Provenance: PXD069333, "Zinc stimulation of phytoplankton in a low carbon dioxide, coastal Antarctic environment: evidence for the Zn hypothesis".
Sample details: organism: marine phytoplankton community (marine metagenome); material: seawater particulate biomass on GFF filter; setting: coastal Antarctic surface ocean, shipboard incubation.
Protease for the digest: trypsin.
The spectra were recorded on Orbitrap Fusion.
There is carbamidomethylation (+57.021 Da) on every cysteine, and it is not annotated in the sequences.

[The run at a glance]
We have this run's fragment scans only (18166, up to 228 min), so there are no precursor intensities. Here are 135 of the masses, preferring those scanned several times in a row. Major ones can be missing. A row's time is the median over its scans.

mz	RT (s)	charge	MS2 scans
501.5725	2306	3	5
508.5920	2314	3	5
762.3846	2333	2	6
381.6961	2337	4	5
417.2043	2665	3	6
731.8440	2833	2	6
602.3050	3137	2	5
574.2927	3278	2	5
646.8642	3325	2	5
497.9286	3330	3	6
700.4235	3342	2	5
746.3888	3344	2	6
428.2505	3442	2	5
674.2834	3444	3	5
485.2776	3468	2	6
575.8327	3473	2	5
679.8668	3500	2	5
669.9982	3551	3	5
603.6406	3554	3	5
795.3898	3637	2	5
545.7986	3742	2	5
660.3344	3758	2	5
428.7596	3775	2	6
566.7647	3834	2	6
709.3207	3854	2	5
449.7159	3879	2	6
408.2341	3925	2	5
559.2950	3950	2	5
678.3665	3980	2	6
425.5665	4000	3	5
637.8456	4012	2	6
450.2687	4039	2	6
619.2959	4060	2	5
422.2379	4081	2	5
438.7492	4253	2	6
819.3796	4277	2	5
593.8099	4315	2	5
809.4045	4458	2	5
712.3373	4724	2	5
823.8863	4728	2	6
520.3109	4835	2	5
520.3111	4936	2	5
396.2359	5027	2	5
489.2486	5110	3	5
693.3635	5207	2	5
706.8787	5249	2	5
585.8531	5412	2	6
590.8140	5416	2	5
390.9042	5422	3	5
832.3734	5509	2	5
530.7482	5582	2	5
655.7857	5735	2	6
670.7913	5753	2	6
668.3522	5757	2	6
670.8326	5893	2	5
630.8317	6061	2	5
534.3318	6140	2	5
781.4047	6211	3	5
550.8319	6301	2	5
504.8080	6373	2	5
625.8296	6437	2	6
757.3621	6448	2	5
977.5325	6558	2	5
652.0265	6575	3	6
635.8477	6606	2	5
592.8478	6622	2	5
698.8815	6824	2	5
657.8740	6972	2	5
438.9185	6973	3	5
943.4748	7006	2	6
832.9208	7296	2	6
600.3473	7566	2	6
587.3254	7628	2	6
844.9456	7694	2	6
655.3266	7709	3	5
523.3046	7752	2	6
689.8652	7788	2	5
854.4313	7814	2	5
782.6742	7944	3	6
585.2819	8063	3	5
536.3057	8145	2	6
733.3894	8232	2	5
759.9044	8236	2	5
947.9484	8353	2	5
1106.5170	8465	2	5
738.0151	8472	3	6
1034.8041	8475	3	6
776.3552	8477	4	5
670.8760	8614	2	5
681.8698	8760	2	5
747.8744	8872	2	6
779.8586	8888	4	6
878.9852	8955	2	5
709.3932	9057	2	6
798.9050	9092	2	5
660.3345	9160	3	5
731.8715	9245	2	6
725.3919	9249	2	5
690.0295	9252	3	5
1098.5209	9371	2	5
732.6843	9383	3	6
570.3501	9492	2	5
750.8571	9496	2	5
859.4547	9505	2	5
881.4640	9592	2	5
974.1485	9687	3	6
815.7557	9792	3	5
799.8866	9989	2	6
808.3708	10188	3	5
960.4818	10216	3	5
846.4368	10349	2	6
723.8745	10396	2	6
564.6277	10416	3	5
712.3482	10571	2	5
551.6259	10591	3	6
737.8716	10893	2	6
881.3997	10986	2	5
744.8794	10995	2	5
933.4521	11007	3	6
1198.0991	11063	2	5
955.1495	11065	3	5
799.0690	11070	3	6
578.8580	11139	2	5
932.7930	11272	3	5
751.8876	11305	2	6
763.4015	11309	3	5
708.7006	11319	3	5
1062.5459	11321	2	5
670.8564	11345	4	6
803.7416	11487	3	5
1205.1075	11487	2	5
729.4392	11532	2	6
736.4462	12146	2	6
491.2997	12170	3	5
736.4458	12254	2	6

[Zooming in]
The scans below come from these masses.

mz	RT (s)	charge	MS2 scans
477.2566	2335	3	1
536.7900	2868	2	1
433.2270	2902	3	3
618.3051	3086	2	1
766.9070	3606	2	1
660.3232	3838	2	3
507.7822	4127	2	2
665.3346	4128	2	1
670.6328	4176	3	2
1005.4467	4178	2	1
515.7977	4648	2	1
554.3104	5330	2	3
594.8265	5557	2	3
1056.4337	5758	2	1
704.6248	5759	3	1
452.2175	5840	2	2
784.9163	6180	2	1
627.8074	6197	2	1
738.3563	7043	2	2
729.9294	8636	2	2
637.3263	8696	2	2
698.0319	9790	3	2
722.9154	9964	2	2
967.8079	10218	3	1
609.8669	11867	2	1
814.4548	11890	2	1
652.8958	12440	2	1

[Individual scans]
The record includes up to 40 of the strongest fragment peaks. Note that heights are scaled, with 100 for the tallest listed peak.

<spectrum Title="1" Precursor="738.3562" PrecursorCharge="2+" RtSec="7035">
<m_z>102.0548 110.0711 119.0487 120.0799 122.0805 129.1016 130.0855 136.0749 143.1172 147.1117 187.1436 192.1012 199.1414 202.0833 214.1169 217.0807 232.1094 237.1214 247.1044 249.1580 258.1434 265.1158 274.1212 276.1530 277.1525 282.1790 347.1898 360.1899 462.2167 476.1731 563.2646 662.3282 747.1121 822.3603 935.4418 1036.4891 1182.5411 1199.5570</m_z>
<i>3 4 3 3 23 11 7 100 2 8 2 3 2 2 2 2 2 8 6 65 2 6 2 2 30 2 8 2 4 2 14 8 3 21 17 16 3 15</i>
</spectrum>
Fragment assignments: no assignments
Proposed peptide: no peptide assigned

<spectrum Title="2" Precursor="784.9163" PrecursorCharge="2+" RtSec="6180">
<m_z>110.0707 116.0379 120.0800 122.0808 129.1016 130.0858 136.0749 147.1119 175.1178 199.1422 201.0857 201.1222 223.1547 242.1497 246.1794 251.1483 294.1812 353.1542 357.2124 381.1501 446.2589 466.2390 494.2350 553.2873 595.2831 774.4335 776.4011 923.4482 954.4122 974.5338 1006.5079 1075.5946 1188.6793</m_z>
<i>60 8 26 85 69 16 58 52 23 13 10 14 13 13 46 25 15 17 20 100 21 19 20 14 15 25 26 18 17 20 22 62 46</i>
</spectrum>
Fragment assignments:
147.1119,y1
246.1794,y2
446.2589,y4
774.4335,y8
1075.5946,y11
1188.6793,y12
381.1501,b4
494.2350,b5
595.2831,b6
923.4482,b10
129.1016,y1-H2O
130.0858,y1-NH3
357.2124,y3-H2O
553.2873,b12-H2O²⁺
353.1542,a4
466.2390,a5
776.4011,parent-NH3²⁺
201.0857,int AE
201.1222,int SL
223.1547,int HL-CO
242.1497,int LGA
251.1483,int HL
110.0707,imm H
Proposed peptide: DGAHLTSLGATVAEVK
How sure: 99%

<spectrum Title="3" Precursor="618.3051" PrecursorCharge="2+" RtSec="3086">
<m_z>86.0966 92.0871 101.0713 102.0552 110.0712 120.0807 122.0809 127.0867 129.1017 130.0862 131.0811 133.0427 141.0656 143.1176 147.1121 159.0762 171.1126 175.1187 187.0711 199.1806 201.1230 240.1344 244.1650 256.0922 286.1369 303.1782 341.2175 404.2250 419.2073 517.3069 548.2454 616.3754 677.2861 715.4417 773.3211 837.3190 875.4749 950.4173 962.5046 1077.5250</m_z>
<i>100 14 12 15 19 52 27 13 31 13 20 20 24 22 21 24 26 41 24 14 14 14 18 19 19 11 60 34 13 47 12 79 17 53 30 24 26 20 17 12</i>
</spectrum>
Fragment assignments:
175.1187,y1
303.1782,y2
404.2250,y3
517.3069,y4
616.3754,y5
715.4417,y6
875.4749,y7
962.5046,y8
1077.5250,y9
159.0762,b2
141.0656,b2-H2O
256.0922,b3-H2O
131.0811,a2
86.0966,imm L/I
101.0713,imm Q
133.0427,imm C(cam)
Proposed peptide: GTDSCVVLTQR
How sure: 99%

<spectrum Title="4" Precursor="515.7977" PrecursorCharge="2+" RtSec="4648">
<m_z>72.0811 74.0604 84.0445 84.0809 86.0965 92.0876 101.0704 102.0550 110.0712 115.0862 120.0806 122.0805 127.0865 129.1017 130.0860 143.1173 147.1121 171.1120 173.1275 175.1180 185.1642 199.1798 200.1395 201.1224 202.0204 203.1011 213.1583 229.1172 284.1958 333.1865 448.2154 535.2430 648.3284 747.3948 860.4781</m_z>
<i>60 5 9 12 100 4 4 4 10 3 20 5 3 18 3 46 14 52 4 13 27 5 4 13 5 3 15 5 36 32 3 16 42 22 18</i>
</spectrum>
Fragment assignments:
175.1180,y1
333.1865,y3
448.2154,y4
535.2430,y5
648.3284,y6
747.3948,y7
860.4781,y8
171.1120,b2
284.1958,b3
143.1173,a2
173.1275,int LS-CO
185.1642,int VL-CO
201.1224,int LS
213.1583,int VL
72.0811,imm V
74.0604,imm T
86.0965,imm L/I
Proposed peptide: AVLVLSDGTR
How sure: 99%

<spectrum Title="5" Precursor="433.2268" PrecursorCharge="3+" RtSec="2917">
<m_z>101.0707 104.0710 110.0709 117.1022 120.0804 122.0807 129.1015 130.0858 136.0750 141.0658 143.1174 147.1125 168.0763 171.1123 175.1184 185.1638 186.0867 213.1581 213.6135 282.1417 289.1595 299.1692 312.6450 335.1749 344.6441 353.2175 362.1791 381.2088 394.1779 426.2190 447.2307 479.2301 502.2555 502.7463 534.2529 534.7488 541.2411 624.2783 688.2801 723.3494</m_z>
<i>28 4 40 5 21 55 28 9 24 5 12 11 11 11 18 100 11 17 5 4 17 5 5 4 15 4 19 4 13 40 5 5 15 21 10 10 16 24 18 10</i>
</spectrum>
Fragment assignments:
175.1184,y1
289.1595,y3
426.2190,y4
213.6135,y4²⁺
541.2411,y5
688.2801,y6
344.6441,y6²⁺
394.1779,y7²⁺
479.2301,y9²⁺
213.1581,b2
624.2783,y6-CH4SO
312.6450,y6-CH4SO²⁺
723.3494,y7-CH4SO
362.1791,y7-CH4SO²⁺
447.2307,y9-CH4SO²⁺
534.2529,y10-H2O²⁺
534.7488,y10-NH3²⁺
381.2088,b4-NH3
185.1638,a2
143.1174,int GL-CO
171.1123,int GL
186.0867,int QG
299.1692,int QGL
101.0707,imm Q
110.0709,imm H
Proposed peptide: LVQGLVM[+15.9949]DHGGR
How sure: 99%

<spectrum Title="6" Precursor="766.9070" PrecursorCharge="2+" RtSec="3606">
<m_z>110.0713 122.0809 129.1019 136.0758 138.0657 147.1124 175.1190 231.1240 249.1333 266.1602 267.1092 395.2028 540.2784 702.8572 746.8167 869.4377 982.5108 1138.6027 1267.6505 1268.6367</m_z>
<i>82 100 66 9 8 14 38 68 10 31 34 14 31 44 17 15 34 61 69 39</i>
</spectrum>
Fragment assignments:
175.1190,y1
540.2784,y4
869.4377,y7
982.5108,y8
1138.6027,y10
1267.6505,y11
702.8572,y12²⁺
266.1602,b2
395.2028,b3
249.1333,b2-NH3
267.1092,int HE
110.0713,imm H
136.0758,imm Y
Proposed peptide: KHEGVLLTDTTYR
How sure: 99%

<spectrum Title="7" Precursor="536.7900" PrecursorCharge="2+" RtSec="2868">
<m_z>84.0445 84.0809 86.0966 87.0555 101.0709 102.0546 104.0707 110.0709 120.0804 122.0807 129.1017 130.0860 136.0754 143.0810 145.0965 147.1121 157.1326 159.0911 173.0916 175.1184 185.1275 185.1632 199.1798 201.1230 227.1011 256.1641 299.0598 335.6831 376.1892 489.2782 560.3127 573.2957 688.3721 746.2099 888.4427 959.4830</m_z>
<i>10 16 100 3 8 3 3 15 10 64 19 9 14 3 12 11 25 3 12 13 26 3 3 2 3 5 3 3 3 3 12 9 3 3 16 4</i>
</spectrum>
Fragment assignments:
175.1184,y1
376.1892,y3
489.2782,y4
560.3127,y5
688.3721,y6
888.4427,y8
959.4830,y9
185.1275,b2
256.1641,b3
335.6831,y6-H2O²⁺
157.1326,a2
143.0810,int AA
84.0445,imm E-H2O
86.0966,imm L/I
87.0555,imm N
101.0709,imm Q
102.0546,imm E
Proposed peptide: IAAEQALNSR
How sure: 99%

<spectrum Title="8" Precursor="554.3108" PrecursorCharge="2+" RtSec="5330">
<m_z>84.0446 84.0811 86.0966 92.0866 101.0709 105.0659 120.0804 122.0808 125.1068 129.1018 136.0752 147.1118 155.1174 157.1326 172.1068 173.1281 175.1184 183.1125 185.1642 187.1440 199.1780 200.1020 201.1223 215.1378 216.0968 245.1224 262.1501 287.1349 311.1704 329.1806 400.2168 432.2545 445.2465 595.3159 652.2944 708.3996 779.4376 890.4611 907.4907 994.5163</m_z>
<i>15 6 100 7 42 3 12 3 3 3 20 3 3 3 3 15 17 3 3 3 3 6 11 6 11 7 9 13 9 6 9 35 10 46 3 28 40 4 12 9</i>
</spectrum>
Fragment assignments:
175.1184,y1
262.1501,y2
432.2545,y4
595.3159,y5
708.3996,y6
779.4376,y7
907.4907,y8
201.1223,b2
329.1806,b3
400.2168,b4
245.1224,y2-NH3
890.4611,y8-NH3
445.2465,y8-H2O²⁺
183.1125,b2-H2O
311.1704,b3-H2O
173.1281,a2
172.1068,int QA-CO
200.1020,int QA
216.0968,int SQ
287.1349,int SQA
84.0446,imm Q-NH3
86.0966,imm L/I
101.0709,imm Q
136.0752,imm Y
Proposed peptide: LSQALYGLSR
How sure: 99%

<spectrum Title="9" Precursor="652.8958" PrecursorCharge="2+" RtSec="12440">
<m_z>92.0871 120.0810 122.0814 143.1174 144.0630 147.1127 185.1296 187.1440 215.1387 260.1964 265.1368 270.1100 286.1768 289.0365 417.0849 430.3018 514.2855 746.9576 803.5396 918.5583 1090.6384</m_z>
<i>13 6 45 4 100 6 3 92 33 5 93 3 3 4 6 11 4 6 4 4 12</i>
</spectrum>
Fragment assignments:
147.1127,y1
260.1964,y2
430.3018,y4
803.5396,y7
918.5583,y8
215.1387,b2
286.1768,b3
187.1440,a2
120.0810,imm F
Proposed peptide: TLATDILFGLLK
How sure: 99%

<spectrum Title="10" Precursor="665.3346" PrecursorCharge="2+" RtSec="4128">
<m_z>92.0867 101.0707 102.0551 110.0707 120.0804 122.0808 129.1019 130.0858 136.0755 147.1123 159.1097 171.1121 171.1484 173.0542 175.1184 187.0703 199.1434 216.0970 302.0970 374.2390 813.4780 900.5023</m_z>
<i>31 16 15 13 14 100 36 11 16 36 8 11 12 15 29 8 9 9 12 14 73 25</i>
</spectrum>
Fragment assignments:
147.1123,y1
374.2390,y3
813.4780,y8
900.5023,y9
173.0542,b2
302.0970,b3
129.1019,y1-H2O
130.0858,y1-NH3
101.0707,imm Q
102.0551,imm E
Proposed peptide: DGEQSPGATLNIK
How sure: 99%

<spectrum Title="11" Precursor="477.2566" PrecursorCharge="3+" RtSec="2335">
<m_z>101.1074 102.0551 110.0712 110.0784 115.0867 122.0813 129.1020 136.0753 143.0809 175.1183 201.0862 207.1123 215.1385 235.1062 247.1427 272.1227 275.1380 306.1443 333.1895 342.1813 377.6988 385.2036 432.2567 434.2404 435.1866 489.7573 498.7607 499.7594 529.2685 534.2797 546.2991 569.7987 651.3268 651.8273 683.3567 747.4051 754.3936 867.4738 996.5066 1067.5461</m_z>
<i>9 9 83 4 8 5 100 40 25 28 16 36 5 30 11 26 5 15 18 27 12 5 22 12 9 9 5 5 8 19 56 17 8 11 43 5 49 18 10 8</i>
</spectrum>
Fragment assignments:
175.1183,y1
333.1895,y3
432.2567,y4
546.2991,y5
683.3567,y6
342.1813,y6²⁺
754.3936,y7
377.6988,y7²⁺
867.4738,y8
996.5066,y9
498.7607,y9²⁺
1067.5461,y10
534.2797,y10²⁺
569.7987,y11²⁺
651.3268,y12²⁺
434.2404,b4
747.4051,b7
499.7594,b9²⁺
529.2685,y5-NH3
489.7573,y9-H2O²⁺
275.1380,b2-NH3
101.1074,a1
115.0867,int AA-CO
143.0809,int AA
201.0862,int AE
207.1123,int YA-CO
235.1062,int YA
272.1227,int AAE
306.1443,int YAA
385.2036,int AAEI
435.1866,int YAAE
102.0551,imm E
110.0712,imm H
136.0753,imm Y
651.8273,y12²⁺ iso1
Proposed peptide: KYAAEIAHNVSAR
How sure: 99%

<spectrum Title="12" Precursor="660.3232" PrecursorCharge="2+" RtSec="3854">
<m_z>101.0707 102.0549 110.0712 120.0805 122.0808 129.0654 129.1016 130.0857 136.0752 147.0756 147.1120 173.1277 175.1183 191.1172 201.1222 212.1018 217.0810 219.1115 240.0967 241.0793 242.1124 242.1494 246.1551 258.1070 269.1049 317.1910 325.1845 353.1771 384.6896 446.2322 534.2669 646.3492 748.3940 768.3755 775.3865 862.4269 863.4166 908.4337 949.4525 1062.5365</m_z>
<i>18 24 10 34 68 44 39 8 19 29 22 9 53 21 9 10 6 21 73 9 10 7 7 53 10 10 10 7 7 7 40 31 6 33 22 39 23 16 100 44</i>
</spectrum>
Fragment assignments:
175.1183,y1
246.1551,y2
317.1910,y3
446.2322,y4
646.3492,y6
775.3865,y7
862.4269,y8
949.4525,y9
1062.5365,y10
258.1070,b2
240.0967,b2-H2O
241.0793,b2-NH3
353.1771,b3-H2O
102.0549,a1
173.1277,int IS-CO
201.1222,int IS
217.0810,int SE
242.1494,int QI
101.0707,imm Q
Proposed peptide: EQISSESLEAAR
How sure: 99%

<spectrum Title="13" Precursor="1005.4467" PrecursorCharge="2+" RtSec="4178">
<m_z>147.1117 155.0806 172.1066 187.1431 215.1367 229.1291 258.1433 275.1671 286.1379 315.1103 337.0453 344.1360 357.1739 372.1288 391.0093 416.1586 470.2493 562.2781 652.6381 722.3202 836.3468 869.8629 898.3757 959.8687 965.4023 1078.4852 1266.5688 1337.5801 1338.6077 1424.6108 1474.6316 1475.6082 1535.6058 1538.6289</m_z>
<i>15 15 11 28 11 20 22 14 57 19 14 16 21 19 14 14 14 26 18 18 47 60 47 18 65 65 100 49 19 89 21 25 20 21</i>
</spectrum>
Fragment assignments:
147.1117,y1
275.1671,y2
562.2781,y5
722.3202,y6
836.3468,y7
965.4023,y8
1078.4852,y9
1266.5688,y11
1337.5801,y12
1424.6108,y13
869.8629,y16²⁺
898.3757,y17²⁺
215.1367,b2
1535.6058,b15
258.1433,y2-NH3
187.1431,a2
155.0806,int GP
315.1103,int PGC
357.1739,int LEN
372.1288,int GPGC
Proposed peptide: TLGPGCSASTLENCSAEQK
How sure: 99%

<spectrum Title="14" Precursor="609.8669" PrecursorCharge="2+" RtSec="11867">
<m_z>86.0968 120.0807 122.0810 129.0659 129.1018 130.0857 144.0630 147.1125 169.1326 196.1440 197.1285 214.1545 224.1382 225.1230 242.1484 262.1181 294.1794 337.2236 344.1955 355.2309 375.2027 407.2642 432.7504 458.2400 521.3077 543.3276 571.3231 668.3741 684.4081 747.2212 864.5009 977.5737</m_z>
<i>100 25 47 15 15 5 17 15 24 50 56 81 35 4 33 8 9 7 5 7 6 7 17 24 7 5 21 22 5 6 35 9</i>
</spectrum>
Fragment assignments:
147.1125,y1
294.1794,y2
407.2642,y3
521.3077,y4
668.3741,y5
864.5009,y7
432.7504,y7²⁺
977.5737,y8
242.1484,b2
355.2309,b3
129.1018,y1-H2O
130.0857,y1-NH3
224.1382,b2-H2O
225.1230,b2-NH3
337.2236,b3-H2O
214.1545,a2
169.1326,int PV-CO
197.1285,int PV
262.1181,int FN
344.1955,int PVF
375.2027,int FNI
458.2400,int PVFN
571.3231,int PVFNI
86.0968,imm L/I
120.0807,imm F
Proposed peptide: QILPVFNIFK
How sure: 99%

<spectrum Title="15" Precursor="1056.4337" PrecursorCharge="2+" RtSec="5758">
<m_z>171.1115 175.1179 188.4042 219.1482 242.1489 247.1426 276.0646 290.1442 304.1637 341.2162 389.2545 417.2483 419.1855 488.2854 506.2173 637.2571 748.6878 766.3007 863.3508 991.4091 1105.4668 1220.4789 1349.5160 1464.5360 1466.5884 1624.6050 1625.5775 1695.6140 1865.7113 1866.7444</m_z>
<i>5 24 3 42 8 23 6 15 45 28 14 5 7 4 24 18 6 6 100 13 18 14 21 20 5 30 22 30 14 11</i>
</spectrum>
Fragment assignments:
175.1179,y1
290.1442,y2
419.1855,y3
506.2173,y4
637.2571,y5
766.3007,y6
863.3508,y7
991.4091,y8
1220.4789,y10
1349.5160,y11
1464.5360,y12
1695.6140,y14
1865.7113,y16
247.1426,b2
304.1637,b3
417.2483,b4
488.2854,b5
219.1482,a2
389.2545,a4
171.1115,int GL
242.1489,int GLA
276.0646,int CD
341.2162,int VGLA
Proposed peptide: FVGLACDEDNQPEMSEDR
How sure: 99%

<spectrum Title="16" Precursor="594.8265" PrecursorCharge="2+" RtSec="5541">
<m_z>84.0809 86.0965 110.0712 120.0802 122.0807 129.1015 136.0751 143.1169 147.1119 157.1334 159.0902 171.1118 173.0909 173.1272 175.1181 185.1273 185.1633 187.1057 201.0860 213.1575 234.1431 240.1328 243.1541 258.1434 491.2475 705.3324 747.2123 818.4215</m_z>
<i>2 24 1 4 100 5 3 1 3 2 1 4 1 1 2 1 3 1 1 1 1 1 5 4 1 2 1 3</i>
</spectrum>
Fragment assignments:
147.1119,y1
234.1431,y2
491.2475,y4
705.3324,y6
818.4215,y7
171.1118,b2
258.1434,b3
129.1015,y1-H2O
240.1328,b3-H2O
143.1169,a2
84.0809,imm K-NH3
86.0965,imm L/I
Proposed peptide: IGSLLDVQESK
How sure: 99%

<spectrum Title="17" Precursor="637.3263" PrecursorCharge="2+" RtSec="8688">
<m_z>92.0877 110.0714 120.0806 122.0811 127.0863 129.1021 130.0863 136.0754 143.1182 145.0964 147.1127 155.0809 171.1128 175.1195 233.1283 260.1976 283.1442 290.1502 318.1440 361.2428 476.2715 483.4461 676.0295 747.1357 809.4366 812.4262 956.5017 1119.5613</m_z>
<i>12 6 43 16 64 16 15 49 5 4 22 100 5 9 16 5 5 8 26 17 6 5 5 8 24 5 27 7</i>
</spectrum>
Fragment assignments:
147.1127,y1
260.1976,y2
361.2428,y3
476.2715,y4
809.4366,y7
956.5017,y8
1119.5613,y9
155.0809,b2
318.1440,b3
129.1021,y1-H2O
130.0863,y1-NH3
127.0863,a2
290.1502,a3
143.1182,int GL-CO
171.1128,int GL
120.0806,imm F
136.0754,imm Y
Proposed peptide: GPYFGLYDTLK
How sure: 99%

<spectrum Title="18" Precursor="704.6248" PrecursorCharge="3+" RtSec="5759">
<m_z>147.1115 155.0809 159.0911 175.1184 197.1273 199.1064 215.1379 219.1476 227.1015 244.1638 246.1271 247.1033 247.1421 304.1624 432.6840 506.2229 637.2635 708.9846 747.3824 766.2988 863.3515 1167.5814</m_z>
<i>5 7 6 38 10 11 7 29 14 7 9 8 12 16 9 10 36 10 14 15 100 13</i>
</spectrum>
The same neutral mass as scan 15, in a different charge state and at about the same time. The peaks in common include scan 15's b2, b3, y1, y4, y5, y6 and y7.
Fragment assignments:
175.1184,y1
506.2229,y4
637.2635,y5
766.2988,y6
863.3515,y7
247.1421,b2
304.1624,b3
219.1476,a2
199.1064,int PE-CO
227.1015,int PE
Proposed peptide: FVGLACDEDNQPEMSEDR
How sure: 90%

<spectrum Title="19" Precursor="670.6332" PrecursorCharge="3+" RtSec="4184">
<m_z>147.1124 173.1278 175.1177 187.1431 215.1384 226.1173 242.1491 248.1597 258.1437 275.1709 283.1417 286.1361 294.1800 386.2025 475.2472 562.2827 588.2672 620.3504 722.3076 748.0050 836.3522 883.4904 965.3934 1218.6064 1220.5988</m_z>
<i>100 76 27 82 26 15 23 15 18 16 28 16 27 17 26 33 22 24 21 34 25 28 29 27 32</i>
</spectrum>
Same neutral mass as scan 13, in a different charge state and at about the same time. The peaks in common include scan 13's b2, y1, y2, y5, y6, y7 and y8.
Fragment assignments:
147.1124,y1
275.1709,y2
475.2472,y4
562.2827,y5
722.3076,y6
836.3522,y7
965.3934,y8
215.1384,b2
258.1437,y2-NH3
386.2025,y3-H2O
187.1431,a2
Proposed peptide: TLGPGCSASTLENCSAEQK
How sure: 90%

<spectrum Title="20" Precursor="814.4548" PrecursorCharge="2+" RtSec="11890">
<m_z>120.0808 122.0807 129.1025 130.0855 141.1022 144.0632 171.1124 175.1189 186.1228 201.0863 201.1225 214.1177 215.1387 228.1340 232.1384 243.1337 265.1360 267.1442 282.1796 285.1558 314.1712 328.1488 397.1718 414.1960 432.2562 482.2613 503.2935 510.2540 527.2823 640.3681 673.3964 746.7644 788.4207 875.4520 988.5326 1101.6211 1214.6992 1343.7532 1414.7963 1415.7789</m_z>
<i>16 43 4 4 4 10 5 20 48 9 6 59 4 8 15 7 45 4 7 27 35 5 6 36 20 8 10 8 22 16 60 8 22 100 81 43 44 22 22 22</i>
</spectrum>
Fragment assignments:
175.1189,y1
232.1384,y2
432.2562,y4
503.2935,y5
673.3964,y7
788.4207,y8
875.4520,y9
988.5326,y10
1101.6211,y11
1214.6992,y12
1343.7532,y13
1414.7963,y14
214.1177,b2
285.1558,b3
414.1960,b4
527.2823,b5
640.3681,b6
267.1442,b3-H2O
397.1718,b4-NH3
510.2540,b5-NH3
186.1228,a2
171.1124,int VA
201.0863,int AE
201.1225,int IS
215.1387,int EL-CO
243.1337,int EL
314.1712,int AEL
Proposed peptide: NVAELLISDGLATVGR
How sure: 99%

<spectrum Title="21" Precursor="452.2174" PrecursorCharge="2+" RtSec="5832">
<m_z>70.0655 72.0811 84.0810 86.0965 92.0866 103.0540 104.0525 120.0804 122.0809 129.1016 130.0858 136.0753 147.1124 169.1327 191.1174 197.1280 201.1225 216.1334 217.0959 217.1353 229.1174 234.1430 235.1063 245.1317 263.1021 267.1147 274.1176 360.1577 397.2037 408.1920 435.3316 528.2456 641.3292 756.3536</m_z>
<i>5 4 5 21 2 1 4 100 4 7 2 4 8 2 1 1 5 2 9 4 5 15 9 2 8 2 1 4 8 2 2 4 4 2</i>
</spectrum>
Fragment assignments:
147.1124,y1
234.1430,y2
397.2037,y3
528.2456,y4
641.3292,y5
756.3536,y6
263.1021,b2
129.1016,y1-H2O
130.0858,y1-NH3
216.1334,y2-H2O
235.1063,a2
201.1225,int DL-CO
217.1353,int LM-CO
229.1174,int DL
245.1317,int LM
360.1577,int DLM
408.1920,int LMY
84.0810,imm K-NH3
86.0965,imm L/I
104.0525,imm M
120.0804,imm F
136.0753,imm Y
Proposed peptide: FDLMYSK
How sure: 99%

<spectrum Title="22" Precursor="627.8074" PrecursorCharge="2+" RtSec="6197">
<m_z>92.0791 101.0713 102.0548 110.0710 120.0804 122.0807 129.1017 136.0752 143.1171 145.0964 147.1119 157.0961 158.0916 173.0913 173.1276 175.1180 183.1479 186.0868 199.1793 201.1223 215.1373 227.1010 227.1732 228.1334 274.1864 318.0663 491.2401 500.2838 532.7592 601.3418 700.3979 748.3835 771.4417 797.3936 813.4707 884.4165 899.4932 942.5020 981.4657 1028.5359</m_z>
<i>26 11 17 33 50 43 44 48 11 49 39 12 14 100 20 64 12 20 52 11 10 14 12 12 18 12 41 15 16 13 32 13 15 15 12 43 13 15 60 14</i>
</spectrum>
Fragment assignments:
175.1180,y1
274.1864,y2
797.3936,y6
884.4165,y7
981.4657,y8
491.2401,y8²⁺
173.0913,b2
158.0916,y1-NH3
532.7592,y9-H2O²⁺
145.0964,a2
120.0804,imm F
Proposed peptide: TATPSDNFFVR
How sure: 99%

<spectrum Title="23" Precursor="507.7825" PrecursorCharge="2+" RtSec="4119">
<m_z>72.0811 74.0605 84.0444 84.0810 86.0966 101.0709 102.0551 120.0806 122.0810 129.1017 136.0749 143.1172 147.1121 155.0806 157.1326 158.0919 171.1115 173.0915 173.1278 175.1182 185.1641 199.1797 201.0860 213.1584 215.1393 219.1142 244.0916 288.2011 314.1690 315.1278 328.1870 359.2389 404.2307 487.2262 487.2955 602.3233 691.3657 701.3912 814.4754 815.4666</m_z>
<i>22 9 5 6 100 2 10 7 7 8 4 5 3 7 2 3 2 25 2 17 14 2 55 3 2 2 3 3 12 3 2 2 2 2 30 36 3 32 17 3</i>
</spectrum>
Fragment assignments:
175.1182,y1
288.2011,y2
359.2389,y3
487.2955,y5
602.3233,y6
701.3912,y7
814.4754,y8
201.0860,b2
314.1690,b3
158.0919,y1-NH3
173.0915,a2
185.1641,int IV-CO
213.1584,int IV
244.0916,int DGA
315.1278,int DGAA
328.1870,int IVD
72.0811,imm V
84.0444,imm E-H2O
86.0966,imm L/I
102.0551,imm E
Proposed peptide: AEIVDGAALR
How sure: 99%

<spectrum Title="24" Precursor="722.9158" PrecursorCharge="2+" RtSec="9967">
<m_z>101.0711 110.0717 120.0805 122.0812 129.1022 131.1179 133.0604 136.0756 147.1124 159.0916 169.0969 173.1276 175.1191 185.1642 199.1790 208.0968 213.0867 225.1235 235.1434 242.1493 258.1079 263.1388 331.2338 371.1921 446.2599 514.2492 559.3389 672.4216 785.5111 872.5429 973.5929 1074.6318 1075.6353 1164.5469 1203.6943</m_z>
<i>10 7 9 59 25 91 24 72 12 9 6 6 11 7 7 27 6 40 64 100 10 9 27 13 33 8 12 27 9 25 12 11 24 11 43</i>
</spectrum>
Fragment assignments:
147.1124,y1
331.2338,y3
446.2599,y4
559.3389,y5
672.4216,y6
785.5111,y7
872.5429,y8
973.5929,y9
1074.6318,y10
242.1493,b2
371.1921,b3
129.1022,y1-H2O
225.1235,b2-NH3
258.1079,int QE
101.0711,imm Q
Proposed peptide: LQETTSILLDALK
How sure: 99%

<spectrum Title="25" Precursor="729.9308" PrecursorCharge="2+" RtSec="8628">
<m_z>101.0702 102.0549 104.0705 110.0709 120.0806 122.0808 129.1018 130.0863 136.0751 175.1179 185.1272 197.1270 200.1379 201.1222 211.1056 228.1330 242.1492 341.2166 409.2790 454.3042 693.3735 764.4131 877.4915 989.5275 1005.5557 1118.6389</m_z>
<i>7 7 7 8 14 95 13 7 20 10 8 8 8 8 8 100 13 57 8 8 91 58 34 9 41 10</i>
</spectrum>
Fragment assignments:
175.1179,y1
693.3735,y7
764.4131,y8
877.4915,y9
1005.5557,y10
1118.6389,y11
228.1330,b2
341.2166,b3
454.3042,b4
211.1056,b2-NH3
200.1379,a2
185.1272,int LA
242.1492,int LQ
101.0702,imm Q
110.0709,imm H
Proposed peptide: LNLLQLAPGGHLGR
How sure: 99%

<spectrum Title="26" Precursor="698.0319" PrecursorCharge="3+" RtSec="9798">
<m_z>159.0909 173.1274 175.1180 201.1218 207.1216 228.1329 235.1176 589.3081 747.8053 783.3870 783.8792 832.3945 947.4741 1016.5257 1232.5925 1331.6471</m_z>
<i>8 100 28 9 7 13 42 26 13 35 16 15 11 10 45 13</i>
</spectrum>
Fragment assignments:
175.1180,y1
589.3081,y4
832.3945,y6
1016.5257,y8
1232.5925,y10
1331.6471,y11
783.3870,y13²⁺
201.1218,b2
173.1274,a2
207.1216,int PH-CO
228.1329,int VQ
235.1176,int PH
159.0909,imm W
Proposed peptide: TVQVVPHVTDAIQDWVER
How sure: 90%

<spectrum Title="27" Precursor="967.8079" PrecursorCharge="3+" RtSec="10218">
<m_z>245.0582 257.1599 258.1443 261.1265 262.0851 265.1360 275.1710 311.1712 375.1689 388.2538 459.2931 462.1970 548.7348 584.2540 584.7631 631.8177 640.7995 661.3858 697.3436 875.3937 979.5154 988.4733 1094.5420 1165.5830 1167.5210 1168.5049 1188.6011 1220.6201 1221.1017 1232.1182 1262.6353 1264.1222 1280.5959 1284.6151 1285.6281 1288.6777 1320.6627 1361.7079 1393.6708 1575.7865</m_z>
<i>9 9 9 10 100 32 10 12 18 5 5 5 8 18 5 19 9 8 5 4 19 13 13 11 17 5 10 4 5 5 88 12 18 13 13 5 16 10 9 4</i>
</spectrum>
Fragment assignments:
275.1710,y2
388.2538,y3
459.2931,y4
661.3858,y6
979.5154,y9
1094.5420,y10
1165.5830,y11
1262.6353,y12
631.8177,y12²⁺
1361.7079,y13
1167.5210,b12
1280.5959,b13
1393.6708,b14
257.1599,y2-H2O
258.1443,y2-NH3
1575.7865,b16-CH4SO
261.1265,int LM[+15.9949]
Proposed peptide: NMISGSAQADVALLM[+15.9949]VPADGNFTTAIQK + a sodium ion in place of a proton (+21.982 Da) (site open)
How sure: 25%
Runners-up: NM[+15.9949]ISGSAQADVALLMVPADGNFTTAIQK with a sodium ion in place of a proton (+21.982 Da); the site is not settled (prob. 15%); none of these (prob. 60%)
Too few site-determining ions to place the modification firmly.

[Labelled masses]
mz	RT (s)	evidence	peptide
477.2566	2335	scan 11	KYAAEIAHNVSAR
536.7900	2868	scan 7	IAAEQALNSR
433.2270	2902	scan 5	LVQGLVM[+15.9949]DHGGR
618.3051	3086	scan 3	GTDSCVVLTQR
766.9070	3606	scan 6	KHEGVLLTDTTYR
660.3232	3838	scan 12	EQISSESLEAAR
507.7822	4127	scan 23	AEIVDGAALR
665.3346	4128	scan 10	DGEQSPGATLNIK
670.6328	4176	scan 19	TLGPGCSASTLENCSAEQK
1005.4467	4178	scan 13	TLGPGCSASTLENCSAEQK
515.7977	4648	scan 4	AVLVLSDGTR
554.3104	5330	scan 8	LSQALYGLSR
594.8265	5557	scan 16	IGSLLDVQESK
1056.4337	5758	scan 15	FVGLACDEDNQPEMSEDR
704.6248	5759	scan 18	FVGLACDEDNQPEMSEDR
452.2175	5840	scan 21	FDLMYSK
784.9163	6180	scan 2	DGAHLTSLGATVAEVK
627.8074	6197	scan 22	TATPSDNFFVR
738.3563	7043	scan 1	no label
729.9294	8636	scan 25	LNLLQLAPGGHLGR
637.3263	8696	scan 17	GPYFGLYDTLK
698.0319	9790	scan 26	TVQVVPHVTDAIQDWVER
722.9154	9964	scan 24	LQETTSILLDALK
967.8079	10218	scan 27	NMISGSAQADVALLM[+15.9949]VPADGNFTTAIQK plus a sodium ion in place of a proton (+21.982 Da), site not determined (only a guess)
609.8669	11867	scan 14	QILPVFNIFK
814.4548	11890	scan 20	NVAELLISDGLATVGR
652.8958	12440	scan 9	TLATDILFGLLK